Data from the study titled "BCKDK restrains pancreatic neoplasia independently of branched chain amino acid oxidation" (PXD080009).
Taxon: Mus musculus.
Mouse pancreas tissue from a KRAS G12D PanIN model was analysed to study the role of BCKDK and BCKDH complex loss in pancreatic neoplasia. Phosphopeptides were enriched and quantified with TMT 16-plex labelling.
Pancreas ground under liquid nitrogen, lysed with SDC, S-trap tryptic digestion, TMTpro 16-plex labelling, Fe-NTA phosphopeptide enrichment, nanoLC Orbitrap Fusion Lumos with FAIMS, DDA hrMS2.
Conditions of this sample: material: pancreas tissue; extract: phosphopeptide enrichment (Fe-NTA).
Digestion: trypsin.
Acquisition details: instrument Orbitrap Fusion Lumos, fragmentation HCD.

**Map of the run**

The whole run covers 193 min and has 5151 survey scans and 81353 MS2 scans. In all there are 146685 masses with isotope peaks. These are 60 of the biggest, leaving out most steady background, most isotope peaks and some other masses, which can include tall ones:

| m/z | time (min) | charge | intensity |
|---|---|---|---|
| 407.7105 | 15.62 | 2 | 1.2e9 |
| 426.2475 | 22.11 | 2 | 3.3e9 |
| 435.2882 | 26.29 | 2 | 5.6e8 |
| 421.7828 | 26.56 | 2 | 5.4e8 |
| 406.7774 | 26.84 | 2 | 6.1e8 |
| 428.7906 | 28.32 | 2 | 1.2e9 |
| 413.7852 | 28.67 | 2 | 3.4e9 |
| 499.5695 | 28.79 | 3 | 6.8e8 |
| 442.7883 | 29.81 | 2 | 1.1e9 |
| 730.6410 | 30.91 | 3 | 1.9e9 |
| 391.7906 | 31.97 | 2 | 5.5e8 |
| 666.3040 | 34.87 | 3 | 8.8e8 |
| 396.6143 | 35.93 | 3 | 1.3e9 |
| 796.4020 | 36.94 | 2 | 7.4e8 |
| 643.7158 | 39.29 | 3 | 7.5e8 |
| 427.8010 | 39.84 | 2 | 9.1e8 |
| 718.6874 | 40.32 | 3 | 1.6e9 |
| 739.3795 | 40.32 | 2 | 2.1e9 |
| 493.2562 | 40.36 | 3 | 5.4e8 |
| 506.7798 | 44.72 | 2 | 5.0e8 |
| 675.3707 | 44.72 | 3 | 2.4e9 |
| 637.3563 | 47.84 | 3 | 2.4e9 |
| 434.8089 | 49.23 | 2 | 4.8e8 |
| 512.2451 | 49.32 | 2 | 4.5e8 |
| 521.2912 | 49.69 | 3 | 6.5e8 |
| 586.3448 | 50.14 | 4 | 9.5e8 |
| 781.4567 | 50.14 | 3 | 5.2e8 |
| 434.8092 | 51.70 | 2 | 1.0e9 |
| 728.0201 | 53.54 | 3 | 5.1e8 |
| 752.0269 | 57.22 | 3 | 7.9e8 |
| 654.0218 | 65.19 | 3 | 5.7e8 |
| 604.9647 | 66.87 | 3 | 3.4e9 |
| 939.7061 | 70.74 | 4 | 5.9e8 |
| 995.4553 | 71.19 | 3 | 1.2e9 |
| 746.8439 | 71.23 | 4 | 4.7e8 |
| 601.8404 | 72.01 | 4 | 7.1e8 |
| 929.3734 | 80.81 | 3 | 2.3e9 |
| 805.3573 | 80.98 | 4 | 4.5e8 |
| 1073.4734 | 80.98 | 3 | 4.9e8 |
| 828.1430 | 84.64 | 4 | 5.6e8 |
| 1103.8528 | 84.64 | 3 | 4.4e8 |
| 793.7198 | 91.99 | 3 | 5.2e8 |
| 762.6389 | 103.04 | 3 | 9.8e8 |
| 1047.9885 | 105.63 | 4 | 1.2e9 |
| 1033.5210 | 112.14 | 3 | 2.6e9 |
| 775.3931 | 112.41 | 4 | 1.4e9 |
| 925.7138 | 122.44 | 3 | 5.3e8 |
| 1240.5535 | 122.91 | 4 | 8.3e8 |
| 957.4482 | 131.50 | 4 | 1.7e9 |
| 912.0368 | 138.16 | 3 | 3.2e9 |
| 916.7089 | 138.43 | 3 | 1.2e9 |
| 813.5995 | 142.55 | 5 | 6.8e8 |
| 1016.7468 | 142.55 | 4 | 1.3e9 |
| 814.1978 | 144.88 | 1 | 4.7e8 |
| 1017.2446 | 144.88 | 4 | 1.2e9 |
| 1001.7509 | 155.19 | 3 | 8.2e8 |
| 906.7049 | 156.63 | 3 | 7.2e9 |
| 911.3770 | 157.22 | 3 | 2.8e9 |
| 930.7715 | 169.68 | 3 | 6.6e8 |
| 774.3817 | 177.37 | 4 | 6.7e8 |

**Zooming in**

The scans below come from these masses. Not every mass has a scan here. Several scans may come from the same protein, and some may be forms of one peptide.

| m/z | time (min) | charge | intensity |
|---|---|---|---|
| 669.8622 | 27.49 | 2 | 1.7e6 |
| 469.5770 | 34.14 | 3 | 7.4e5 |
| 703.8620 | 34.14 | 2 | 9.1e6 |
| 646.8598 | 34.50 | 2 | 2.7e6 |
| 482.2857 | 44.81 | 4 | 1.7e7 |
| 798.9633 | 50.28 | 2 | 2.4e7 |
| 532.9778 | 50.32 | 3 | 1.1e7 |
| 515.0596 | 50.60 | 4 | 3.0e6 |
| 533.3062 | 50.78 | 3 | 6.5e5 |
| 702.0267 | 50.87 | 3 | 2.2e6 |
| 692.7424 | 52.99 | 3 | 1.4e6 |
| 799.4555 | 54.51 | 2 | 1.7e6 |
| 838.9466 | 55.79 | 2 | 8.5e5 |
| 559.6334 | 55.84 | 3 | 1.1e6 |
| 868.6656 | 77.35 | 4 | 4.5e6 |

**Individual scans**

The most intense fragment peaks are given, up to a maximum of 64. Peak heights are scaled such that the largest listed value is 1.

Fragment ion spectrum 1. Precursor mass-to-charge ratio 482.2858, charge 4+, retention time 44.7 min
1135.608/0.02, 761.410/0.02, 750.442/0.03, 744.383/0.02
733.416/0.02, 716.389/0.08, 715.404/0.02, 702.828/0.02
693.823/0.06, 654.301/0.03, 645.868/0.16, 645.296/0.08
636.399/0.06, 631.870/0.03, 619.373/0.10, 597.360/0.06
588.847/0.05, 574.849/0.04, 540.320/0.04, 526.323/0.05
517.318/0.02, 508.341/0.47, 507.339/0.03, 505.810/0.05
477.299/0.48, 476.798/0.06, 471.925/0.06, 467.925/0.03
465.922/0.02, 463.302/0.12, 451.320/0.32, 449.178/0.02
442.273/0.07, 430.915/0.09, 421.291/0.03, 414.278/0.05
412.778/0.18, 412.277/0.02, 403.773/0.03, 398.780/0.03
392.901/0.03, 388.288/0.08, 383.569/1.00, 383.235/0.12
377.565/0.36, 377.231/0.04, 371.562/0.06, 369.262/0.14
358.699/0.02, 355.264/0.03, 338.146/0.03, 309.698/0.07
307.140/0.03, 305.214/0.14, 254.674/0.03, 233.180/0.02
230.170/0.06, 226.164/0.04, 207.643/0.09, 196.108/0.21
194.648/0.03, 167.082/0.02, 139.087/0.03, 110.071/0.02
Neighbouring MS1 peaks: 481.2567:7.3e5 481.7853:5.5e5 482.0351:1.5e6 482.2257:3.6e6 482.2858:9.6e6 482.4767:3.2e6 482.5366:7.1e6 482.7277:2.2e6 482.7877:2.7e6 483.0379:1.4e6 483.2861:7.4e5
Matches: unassigned

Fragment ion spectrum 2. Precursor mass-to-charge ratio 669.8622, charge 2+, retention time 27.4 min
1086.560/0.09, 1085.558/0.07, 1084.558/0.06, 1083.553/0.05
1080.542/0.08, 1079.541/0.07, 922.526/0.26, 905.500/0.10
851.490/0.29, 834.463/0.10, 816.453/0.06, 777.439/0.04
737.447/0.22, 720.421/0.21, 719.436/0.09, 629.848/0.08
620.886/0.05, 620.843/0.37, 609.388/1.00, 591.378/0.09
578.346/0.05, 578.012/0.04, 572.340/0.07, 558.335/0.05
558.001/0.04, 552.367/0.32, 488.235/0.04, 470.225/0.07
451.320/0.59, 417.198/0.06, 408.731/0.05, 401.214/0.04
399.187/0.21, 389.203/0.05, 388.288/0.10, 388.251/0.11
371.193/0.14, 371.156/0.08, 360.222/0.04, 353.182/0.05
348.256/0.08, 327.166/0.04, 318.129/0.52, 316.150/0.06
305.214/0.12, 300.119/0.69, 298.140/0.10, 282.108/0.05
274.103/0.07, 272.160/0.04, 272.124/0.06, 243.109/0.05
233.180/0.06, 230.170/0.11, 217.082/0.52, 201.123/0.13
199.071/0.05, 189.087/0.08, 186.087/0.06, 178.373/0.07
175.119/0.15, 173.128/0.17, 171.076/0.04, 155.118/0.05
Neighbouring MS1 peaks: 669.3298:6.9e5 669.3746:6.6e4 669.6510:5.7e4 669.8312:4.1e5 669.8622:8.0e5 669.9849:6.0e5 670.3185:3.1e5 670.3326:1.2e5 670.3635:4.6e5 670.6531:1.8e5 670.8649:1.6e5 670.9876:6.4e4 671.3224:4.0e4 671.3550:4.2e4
Matches:
1. TDTVANQGTK(tmtpro): high
Protein: Ribosome-binding protein 1 (Rrbp1, Q99PL5)
Peak labels: 609.388 is y(3), 300.119 is b(3)-H2O, 451.320 is y(1), 217.082 is b(2), 318.129 is b(3), 552.367 is y(2), 851.490 is y(5), 922.526 is y(6), 737.447 is y(4), 399.187 is b(4)-H2O, 720.421 is y(4)-NH3, 173.128 is int. TV-CO, 201.123 is int. TV, 305.214 is intact tag, 298.140 is int. DTV-H2O, 834.463 is y(5)-NH3, 905.500 is y(6)-NH3, 591.378 is y(3)-H2O, 719.436 is y(4)-H2O, 189.087 is a(2), 470.225 is b(5)-H2O, 417.198 is b(4), 186.087 is int. AN, 316.150 is int. DTV, 389.203 is a(4), 199.071 is b(2)-H2O, 243.109 is int. NQ, 272.160 is int. TVA, 488.235 is b(5)

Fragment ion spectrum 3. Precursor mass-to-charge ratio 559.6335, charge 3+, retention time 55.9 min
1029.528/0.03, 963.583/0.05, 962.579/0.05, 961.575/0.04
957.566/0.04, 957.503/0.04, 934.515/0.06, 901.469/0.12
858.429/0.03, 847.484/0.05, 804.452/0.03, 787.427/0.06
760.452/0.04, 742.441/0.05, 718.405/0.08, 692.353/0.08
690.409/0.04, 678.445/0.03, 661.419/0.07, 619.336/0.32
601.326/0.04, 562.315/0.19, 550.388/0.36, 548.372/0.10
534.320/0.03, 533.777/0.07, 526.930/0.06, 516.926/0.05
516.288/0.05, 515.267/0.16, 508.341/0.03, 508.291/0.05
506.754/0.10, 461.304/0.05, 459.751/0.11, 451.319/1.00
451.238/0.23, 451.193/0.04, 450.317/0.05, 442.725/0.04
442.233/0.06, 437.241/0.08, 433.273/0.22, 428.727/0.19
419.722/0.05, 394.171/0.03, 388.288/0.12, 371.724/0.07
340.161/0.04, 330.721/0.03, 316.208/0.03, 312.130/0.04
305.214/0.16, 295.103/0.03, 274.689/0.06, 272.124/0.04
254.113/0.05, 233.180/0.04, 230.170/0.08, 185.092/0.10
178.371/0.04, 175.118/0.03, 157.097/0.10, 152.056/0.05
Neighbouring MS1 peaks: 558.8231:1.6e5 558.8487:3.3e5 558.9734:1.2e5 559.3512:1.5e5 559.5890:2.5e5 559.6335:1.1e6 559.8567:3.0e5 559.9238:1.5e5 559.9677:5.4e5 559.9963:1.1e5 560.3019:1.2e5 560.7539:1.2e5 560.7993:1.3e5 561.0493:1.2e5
Matches:
1. (tmtpro)-QEGVS(ph)NQVK(tmtpro): high
Protein: Ribosome-binding protein 1 (Rrbp1, Q99PL5)
Peak labels: 451.319 is y(1), 550.388 is y(2), 619.336 is b(3), 433.273 is b(1), 562.315 is b(2), 305.214 is intact tag, 901.469 is b(6)-H3PO4, 157.097 is int. GV, 718.405 is b(4), 661.419 is y(3)-NH3, 787.427 is b(5)-H3PO4, 690.409 is a(4), 601.326 is b(3)-H2O, 1029.528 is b(7)-H3PO4, 678.445 is y(3), 534.320 is a(2)

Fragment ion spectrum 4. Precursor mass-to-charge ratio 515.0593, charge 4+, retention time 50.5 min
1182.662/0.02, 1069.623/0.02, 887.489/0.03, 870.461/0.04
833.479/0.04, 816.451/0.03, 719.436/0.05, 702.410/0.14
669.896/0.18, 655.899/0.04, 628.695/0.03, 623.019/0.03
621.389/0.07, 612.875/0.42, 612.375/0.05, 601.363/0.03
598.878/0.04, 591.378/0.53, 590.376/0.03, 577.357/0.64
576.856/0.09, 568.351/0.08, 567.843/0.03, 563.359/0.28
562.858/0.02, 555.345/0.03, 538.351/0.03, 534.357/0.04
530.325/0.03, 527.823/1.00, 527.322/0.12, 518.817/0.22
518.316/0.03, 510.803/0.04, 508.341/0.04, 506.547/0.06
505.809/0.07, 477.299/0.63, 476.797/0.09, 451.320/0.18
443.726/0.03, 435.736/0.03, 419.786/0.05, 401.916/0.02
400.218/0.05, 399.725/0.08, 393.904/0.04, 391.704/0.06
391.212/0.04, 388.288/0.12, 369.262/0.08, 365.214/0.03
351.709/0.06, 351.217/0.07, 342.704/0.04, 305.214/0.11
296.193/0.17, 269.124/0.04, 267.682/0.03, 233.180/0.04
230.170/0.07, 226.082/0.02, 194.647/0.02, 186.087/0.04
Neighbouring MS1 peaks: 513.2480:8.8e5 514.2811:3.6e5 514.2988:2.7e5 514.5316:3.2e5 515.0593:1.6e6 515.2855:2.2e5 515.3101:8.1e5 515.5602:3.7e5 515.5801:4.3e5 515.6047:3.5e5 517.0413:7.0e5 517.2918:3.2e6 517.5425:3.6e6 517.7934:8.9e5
Matches:
1. (tmtpro)-K(tmtpro)TDTVANQGT(-h2o)K(tmtpro): fairly high
Protein: Ribosome-binding protein 1 (Rrbp1, Q99PL5)
Peak labels: 527.823 is b(4) 2+, 577.357 is b(5) 2+, 477.299 is b(3) 2+, 591.378 is y(3), 612.875 is b(6) 2+, 518.817 is b(4)-H2O 2+, 669.896 is b(7) 2+, 451.320 is y(1), 296.193 is y(3) 2+, 702.410 is y(4)-NH3, 305.214 is intact tag, 369.262 is b(1) 2+, 568.351 is b(5)-H2O 2+, 351.217 is y(4)-H2O 2+, 351.709 is y(4)-NH3 2+, 419.786 is b(2) 2+, 719.436 is y(4), 510.803 is p-NH3 4+, 186.087 is int. AN, 534.357 is y(2), 833.479 is y(5), 269.124 is int. QGT(-h2o), 887.489 is y(6)-NH3, 816.451 is y(5)-NH3, 267.682 is y(2) 2+

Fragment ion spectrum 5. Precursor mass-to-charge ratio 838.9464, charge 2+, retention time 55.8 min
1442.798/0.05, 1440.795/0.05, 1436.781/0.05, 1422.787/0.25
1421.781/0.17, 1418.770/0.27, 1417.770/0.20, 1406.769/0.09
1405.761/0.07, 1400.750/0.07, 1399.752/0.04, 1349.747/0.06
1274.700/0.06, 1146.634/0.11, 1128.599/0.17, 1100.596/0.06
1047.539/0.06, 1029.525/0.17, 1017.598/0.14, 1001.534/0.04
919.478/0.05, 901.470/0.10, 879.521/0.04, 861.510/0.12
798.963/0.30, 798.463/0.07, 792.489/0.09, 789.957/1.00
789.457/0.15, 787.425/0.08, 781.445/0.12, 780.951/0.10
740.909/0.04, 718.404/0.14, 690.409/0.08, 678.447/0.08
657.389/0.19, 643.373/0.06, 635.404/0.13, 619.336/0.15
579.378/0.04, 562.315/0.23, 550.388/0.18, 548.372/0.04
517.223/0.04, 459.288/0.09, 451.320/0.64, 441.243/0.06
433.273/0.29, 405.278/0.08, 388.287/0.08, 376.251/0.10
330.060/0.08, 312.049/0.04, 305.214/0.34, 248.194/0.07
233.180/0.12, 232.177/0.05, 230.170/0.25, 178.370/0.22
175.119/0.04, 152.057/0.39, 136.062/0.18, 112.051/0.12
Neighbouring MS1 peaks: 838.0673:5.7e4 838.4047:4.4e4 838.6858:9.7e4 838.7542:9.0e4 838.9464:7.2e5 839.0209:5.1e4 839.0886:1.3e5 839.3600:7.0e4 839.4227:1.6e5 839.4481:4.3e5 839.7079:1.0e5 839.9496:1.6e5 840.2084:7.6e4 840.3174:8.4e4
The same neutral mass as scan 3, in a different charge state and at about the same time. Shared peaks include that scan's b(1), b(2), b(3), b(4), y(1), y(2) and y(3).
Matches:
1. (tmtpro)-QEGVS(ph)NQVK(tmtpro): high
Protein: Ribosome-binding protein 1 (Rrbp1, Q99PL5)
Peak labels: 789.957 is p-H3PO4 2+, 451.320 is y(1), 305.214 is intact tag, 433.273 is b(1), 562.315 is b(2), 550.388 is y(2), 1128.599 is b(8)-H3PO4, 1029.525 is b(7)-H3PO4, 619.336 is b(3), 1017.598 is y(7)-H3PO4, 718.404 is b(4), 861.510 is y(5)-H3PO4, 1146.634 is y(8)-H3PO4, 901.470 is b(6)-H3PO4, 792.489 is y(4), 787.425 is b(5)-H3PO4, 690.409 is a(4), 405.278 is a(1), 678.447 is y(3)

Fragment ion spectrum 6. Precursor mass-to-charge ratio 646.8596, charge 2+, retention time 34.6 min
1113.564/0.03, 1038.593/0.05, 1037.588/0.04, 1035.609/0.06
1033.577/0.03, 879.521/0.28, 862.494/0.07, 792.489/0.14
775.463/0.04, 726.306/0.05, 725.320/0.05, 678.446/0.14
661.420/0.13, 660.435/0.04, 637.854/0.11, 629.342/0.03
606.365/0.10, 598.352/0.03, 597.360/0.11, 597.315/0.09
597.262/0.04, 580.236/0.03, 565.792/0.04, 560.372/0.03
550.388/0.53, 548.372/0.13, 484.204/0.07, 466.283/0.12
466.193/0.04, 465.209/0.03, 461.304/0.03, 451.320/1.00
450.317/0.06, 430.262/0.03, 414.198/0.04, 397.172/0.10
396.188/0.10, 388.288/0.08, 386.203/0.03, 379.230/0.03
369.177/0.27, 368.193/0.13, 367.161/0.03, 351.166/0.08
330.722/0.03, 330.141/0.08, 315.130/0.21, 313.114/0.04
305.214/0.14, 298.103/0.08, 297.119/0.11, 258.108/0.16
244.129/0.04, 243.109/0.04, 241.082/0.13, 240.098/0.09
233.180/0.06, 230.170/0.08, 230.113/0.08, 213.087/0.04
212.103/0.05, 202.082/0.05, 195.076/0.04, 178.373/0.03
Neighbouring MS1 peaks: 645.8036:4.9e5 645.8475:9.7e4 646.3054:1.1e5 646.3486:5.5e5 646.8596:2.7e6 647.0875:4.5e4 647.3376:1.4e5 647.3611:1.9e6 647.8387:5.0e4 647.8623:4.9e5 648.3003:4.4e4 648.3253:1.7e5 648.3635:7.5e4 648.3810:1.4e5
Relative to scan 5, this peptide measures about 384.17 Da lighter. The peaks in common include that scan's y(1), y(2), y(3) and y(4).
Matches:
1. QEGVSNQVK(tmtpro): high
Protein: Ribosome-binding protein 1 (Rrbp1, Q99PL5)
Peak labels: 451.320 is y(1), 550.388 is y(2), 879.521 is y(5), 315.130 is b(3), 258.108 is b(2), 305.214 is intact tag, 678.446 is y(3), 792.489 is y(4), 241.082 is b(2)-NH3, 661.420 is y(3)-NH3, 637.854 is p-H2O 2+, 297.119 is b(3)-H2O, 396.188 is b(4)-H2O, 397.172 is b(4)-NH3, 240.098 is b(2)-H2O, 230.113 is a(2), 330.141 is int. SNQ, 298.103 is b(3)-NH3, 862.494 is y(5)-NH3, 484.204 is b(5)-NH3, 1035.609 is y(7), 725.320 is b(7)-H2O, 202.082 is int. SN, 726.306 is b(7)-NH3, 243.109 is int. NQ, 660.435 is y(3)-H2O, 775.463 is y(4)-NH3, 597.262 is b(6)-H2O, 414.198 is b(4), 244.129 is int. GVS, 386.203 is a(4)

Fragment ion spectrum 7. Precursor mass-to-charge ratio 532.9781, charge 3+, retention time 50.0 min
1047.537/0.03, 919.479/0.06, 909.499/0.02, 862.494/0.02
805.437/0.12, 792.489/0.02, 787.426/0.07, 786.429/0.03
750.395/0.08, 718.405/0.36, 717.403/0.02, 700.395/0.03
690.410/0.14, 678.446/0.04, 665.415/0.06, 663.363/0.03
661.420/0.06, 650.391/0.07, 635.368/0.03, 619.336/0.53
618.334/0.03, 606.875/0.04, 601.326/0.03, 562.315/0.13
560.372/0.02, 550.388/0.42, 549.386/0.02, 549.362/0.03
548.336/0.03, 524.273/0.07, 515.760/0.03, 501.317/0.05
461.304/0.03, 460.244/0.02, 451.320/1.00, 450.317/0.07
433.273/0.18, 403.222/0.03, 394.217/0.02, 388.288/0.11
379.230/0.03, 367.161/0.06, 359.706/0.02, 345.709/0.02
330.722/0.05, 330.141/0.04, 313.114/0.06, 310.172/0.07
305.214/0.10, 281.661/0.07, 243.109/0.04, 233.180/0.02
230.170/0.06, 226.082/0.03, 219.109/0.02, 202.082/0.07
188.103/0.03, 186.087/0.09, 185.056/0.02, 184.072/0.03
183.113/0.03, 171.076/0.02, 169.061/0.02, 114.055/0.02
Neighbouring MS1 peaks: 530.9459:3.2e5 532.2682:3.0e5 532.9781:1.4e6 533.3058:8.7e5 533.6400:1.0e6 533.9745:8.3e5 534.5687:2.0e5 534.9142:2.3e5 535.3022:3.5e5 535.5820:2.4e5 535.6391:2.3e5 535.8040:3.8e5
Relative to scan 6, the neutral mass is about 304.21 Da heavier. The peaks in common include scan 6's y(1), y(2), y(3) and y(4). Moved by the same mass: that scan's b(2) to 562.315, b(3) to 619.336, b(4) to 718.405.
Matches:
1. (tmtpro)-QEGVSNQVK(tmtpro): high
Protein: Ribosome-binding protein 1 (Rrbp1, Q99PL5)
Peak labels: 451.320 is y(1), 619.336 is b(3), 550.388 is y(2), 718.405 is b(4), 433.273 is b(1), 690.410 is a(4), 562.315 is b(2), 805.437 is b(5), 305.214 is intact tag, 787.426 is b(5)-H2O, 202.082 is int. SN, 661.420 is y(3)-NH3, 919.479 is b(6), 678.446 is y(3), 243.109 is int. NQ, 330.141 is int. SNQ, 601.326 is b(3)-H2O, 184.072 is int. SN-H2O, 700.395 is b(4)-H2O, 1047.537 is b(7), 862.494 is y(5)-NH3, 792.489 is y(4)

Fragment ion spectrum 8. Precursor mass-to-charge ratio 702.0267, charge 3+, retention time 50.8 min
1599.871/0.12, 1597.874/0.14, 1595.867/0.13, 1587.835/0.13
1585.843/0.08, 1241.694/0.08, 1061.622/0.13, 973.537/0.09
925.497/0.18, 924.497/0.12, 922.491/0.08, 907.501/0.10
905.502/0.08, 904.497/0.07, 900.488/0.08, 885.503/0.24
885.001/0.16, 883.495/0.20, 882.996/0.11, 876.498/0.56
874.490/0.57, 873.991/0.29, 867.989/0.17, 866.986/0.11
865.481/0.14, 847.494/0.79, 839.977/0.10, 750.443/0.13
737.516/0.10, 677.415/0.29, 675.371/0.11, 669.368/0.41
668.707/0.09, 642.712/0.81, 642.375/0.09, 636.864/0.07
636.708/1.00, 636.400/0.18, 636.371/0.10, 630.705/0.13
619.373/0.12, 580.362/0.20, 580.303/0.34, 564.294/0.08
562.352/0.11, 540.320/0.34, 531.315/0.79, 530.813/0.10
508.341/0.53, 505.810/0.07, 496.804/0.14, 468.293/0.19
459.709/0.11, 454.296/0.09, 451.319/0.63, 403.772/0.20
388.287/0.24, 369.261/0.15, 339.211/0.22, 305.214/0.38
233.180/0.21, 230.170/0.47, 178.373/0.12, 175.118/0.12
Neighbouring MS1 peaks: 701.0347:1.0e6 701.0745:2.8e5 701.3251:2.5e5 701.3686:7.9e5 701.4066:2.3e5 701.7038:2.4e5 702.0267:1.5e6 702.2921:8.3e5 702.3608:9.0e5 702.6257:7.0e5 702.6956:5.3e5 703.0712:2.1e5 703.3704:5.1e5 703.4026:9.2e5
Matches:
1. (tmtpro)-K(tmtpro)S(ph)EGS(ph)PNQGK(tmtpro): high
Protein: Ribosome-binding protein 1 (Rrbp1, Q99PL5)
Peak labels: 847.494 is y(5), 451.319 is y(1), 508.341 is y(2), 669.368 is p-H3PO4 3+, 305.214 is intact tag, 580.303 is b(5)-H3PO4 2+, 403.772 is b(2)-H3PO4 2+, 468.293 is b(3)-H3PO4 2+, 636.400 is y(3), 369.261 is b(1) 2+, 496.804 is b(4)-H3PO4 2+, 750.443 is y(4), 619.373 is y(3)-NH3, 737.516 is b(1), 973.537 is y(7)-H3PO4

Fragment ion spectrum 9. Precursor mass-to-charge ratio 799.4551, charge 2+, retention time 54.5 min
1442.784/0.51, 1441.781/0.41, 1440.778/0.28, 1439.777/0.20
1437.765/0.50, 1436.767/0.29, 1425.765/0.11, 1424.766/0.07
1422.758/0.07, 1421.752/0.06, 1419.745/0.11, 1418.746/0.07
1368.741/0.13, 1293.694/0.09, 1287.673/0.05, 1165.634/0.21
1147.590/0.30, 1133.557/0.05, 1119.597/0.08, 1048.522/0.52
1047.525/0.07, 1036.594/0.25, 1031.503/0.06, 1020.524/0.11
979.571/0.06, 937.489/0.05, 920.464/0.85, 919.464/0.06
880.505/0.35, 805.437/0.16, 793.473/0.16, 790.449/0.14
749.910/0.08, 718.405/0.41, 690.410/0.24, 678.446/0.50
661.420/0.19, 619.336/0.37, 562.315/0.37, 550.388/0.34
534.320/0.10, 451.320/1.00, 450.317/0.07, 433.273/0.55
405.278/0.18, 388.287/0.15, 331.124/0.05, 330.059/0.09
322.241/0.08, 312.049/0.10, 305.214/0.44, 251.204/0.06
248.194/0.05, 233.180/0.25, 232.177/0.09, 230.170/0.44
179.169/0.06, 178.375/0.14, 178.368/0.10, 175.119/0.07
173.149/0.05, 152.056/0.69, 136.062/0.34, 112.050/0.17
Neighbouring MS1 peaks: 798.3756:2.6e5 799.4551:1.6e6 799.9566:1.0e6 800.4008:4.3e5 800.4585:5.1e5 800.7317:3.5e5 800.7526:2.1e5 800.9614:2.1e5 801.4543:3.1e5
Relative to scan 7, this peptide measures about 0.98 Da heavier. Recurring here: that scan's b(1), b(2), b(3), b(4), b(5), y(1), y(2) and y(3). Shifted by that mass: scan 7's b(6) to 920.464, b(7) to 1048.522, y(4) to 793.473.
Matches:
1. (tmtpro)-QEGVSN(deam)QVK(tmtpro): high
Protein: Ribosome-binding protein 1 (Rrbp1, Q99PL5)
Peak labels: 451.320 is y(1), 920.464 is b(6), 433.273 is b(1), 1048.522 is b(7), 678.446 is y(3), 305.214 is intact tag, 718.405 is b(4), 562.315 is b(2), 619.336 is b(3), 880.505 is y(5), 550.388 is y(2), 1147.590 is b(8), 1036.594 is y(7), 690.410 is a(4), 1165.634 is y(8), 661.420 is y(3)-NH3, 405.278 is a(1), 793.473 is y(4), 805.437 is b(5), 790.449 is p-H2O 2+, 1020.524 is a(7), 534.320 is a(2), 1119.597 is a(8), 979.571 is y(6), 1031.503 is b(7)-NH3, 331.124 is int. SN(deam)Q

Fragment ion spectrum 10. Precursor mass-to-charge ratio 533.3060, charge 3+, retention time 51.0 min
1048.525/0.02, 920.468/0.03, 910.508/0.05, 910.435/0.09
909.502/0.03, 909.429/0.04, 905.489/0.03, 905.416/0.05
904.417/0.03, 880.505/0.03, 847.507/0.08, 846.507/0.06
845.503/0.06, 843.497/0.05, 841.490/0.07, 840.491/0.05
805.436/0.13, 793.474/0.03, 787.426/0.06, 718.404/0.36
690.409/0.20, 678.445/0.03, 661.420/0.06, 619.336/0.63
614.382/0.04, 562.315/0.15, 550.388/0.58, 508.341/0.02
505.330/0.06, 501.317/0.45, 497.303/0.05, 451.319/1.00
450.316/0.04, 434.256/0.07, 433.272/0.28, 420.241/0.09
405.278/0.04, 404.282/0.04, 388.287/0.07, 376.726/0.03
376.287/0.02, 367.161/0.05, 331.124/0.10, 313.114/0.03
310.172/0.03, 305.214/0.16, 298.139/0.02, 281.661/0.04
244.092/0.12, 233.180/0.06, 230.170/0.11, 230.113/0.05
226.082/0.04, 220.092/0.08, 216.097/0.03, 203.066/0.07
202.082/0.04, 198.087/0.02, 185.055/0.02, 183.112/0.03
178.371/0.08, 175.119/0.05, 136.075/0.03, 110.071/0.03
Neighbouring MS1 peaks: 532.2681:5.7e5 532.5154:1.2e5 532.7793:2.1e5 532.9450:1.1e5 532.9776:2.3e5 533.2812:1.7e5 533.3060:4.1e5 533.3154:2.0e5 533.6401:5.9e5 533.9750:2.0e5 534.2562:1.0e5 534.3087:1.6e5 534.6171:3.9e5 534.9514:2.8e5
The same neutral mass as scan 9, at another charge, but 3 min earlier. Recurring here: that scan's b(5), b(6), b(7), y(1), y(2), y(3), y(4) and y(5).
Matches:
1. (tmtpro)-QEGVSN(deam)QVK(tmtpro): high
Protein: Ribosome-binding protein 1 (Rrbp1, Q99PL5)
Peak labels: 451.319 is y(1), 619.336 is b(3), 550.388 is y(2), 718.404 is b(4), 433.272 is b(1), 690.409 is a(4), 305.214 is intact tag, 562.315 is b(2), 805.436 is b(5), 244.092 is int. N(deam)Q, 331.124 is int. SN(deam)Q, 203.066 is int. SN(deam), 661.420 is y(3)-NH3, 787.426 is b(5)-H2O, 405.278 is a(1), 678.445 is y(3), 216.097 is int. N(deam)Q-CO, 920.468 is b(6), 313.114 is int. SN(deam)Q-H2O, 793.474 is y(4), 880.505 is y(5), 185.055 is int. SN(deam)-H2O, 1048.525 is b(7)

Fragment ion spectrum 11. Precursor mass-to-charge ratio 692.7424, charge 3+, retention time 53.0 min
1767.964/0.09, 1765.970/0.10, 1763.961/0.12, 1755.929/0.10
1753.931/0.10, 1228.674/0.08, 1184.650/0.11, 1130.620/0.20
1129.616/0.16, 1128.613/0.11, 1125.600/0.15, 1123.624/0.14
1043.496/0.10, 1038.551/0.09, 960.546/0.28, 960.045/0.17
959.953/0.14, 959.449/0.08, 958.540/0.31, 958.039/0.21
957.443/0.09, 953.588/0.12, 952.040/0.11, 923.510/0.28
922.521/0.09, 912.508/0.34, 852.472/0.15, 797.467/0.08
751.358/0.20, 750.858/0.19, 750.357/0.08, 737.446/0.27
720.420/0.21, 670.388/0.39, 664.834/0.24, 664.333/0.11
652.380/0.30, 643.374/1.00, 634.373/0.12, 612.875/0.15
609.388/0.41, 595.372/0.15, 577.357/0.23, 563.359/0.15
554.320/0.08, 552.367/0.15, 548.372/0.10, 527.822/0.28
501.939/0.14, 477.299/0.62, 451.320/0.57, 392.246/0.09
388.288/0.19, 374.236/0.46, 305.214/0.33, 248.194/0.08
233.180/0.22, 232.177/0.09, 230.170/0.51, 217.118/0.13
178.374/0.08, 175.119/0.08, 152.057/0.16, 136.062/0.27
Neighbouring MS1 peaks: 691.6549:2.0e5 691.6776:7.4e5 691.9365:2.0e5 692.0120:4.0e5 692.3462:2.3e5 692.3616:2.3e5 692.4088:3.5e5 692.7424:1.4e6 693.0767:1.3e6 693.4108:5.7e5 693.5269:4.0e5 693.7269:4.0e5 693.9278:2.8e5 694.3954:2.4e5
Relative to scan 4, this peptide measures about 19.00 Da heavier. Shared peaks include that scan's b(3) 2+, b(4) 2+, b(5) 2+, b(6) 2+ and y(1). Shifted by that mass: that scan's y(5) to 852.472.
Matches:
1. (tmtpro)-K(tmtpro)TDTVAN(deam)QGTK(tmtpro): high
Protein: Ribosome-binding protein 1 (Rrbp1, Q99PL5)
Peak labels: 477.299 is b(3) 2+, 451.320 is y(1), 609.388 is y(3), 670.388 is b(7) 2+, 305.214 is intact tag, 923.510 is y(6), 527.822 is b(4) 2+, 737.446 is y(4), 577.357 is b(5) 2+, 720.420 is y(4)-NH3, 552.367 is y(2), 852.472 is y(5), 612.875 is b(6) 2+, 1123.624 is y(8), 953.588 is b(3)

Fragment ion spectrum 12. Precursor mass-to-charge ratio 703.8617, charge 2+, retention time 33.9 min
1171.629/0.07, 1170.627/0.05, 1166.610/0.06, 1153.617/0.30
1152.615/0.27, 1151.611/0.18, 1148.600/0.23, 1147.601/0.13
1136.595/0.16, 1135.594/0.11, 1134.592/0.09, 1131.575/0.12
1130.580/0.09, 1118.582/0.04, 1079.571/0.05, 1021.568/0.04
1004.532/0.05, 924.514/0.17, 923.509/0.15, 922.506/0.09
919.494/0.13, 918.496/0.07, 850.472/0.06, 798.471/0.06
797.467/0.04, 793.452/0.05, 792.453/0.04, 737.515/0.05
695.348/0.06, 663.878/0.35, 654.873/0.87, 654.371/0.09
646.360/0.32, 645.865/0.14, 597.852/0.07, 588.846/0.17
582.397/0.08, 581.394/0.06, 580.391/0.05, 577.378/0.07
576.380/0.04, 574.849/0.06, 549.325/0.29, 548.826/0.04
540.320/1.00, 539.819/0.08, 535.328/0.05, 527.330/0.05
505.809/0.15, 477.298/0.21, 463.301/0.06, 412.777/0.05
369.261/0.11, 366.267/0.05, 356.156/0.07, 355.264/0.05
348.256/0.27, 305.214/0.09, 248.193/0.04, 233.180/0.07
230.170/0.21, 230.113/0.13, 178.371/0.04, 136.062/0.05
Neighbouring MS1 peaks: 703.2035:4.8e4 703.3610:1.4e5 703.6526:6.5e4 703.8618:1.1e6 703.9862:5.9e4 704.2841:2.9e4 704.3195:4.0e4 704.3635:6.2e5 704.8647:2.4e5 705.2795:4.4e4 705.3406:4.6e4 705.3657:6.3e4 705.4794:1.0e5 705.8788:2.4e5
Matches:
1. (tmtpro)-K(tmtpro)SEGS(ph)PN: high
Protein: Ribosome-binding protein 1 (Rrbp1, Q99PL5)
Peak labels: 540.320 is b(5)-H3PO4 2+, 654.873 is p-H3PO4 2+, 588.846 is b(6)-H3PO4 2+, 505.809 is b(4) 2+, 230.113 is y(2), 305.214 is intact tag, 356.156 is y(4)-H3PO4, 695.348 is p-NH3 2+, 737.515 is b(1)

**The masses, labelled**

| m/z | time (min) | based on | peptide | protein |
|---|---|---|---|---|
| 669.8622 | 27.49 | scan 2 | TDTVANQGTK(tmtpro) | Rrbp1 |
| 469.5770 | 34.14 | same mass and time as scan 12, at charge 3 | (tmtpro)-K(tmtpro)SEGS(ph)PN | Rrbp1 |
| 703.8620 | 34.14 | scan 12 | (tmtpro)-K(tmtpro)SEGS(ph)PN | Rrbp1 |
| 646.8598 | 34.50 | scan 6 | QEGVSNQVK(tmtpro) | Rrbp1 |
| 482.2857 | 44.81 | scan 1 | unassigned | - |
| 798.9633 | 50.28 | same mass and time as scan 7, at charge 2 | (tmtpro)-QEGVSNQVK(tmtpro) | Rrbp1 |
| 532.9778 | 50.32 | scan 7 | (tmtpro)-QEGVSNQVK(tmtpro) | Rrbp1 |
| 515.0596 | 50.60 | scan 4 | (tmtpro)-K(tmtpro)TDTVANQGT(-h2o)K(tmtpro) | Rrbp1 |
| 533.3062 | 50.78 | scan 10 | (tmtpro)-QEGVSN(deam)QVK(tmtpro) | Rrbp1 |
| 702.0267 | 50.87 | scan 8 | (tmtpro)-K(tmtpro)S(ph)EGS(ph)PNQGK(tmtpro) | Rrbp1 |
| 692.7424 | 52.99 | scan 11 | (tmtpro)-K(tmtpro)TDTVAN(deam)QGTK(tmtpro) | Rrbp1 |
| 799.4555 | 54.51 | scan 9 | (tmtpro)-QEGVSN(deam)QVK(tmtpro) | Rrbp1 |
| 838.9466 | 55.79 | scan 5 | (tmtpro)-QEGVS(ph)NQVK(tmtpro) | Rrbp1 |
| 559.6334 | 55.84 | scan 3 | (tmtpro)-QEGVS(ph)NQVK(tmtpro) | Rrbp1 |
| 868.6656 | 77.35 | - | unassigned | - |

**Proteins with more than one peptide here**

- Scans 2, 3, 4, 5, 6, 7, 8, 9, 10, 11 and 12: 5 peptides of Ribosome-binding protein 1 (Rrbp1, Q99PL5). These scans cover residues 742-771 of its 1605 residues.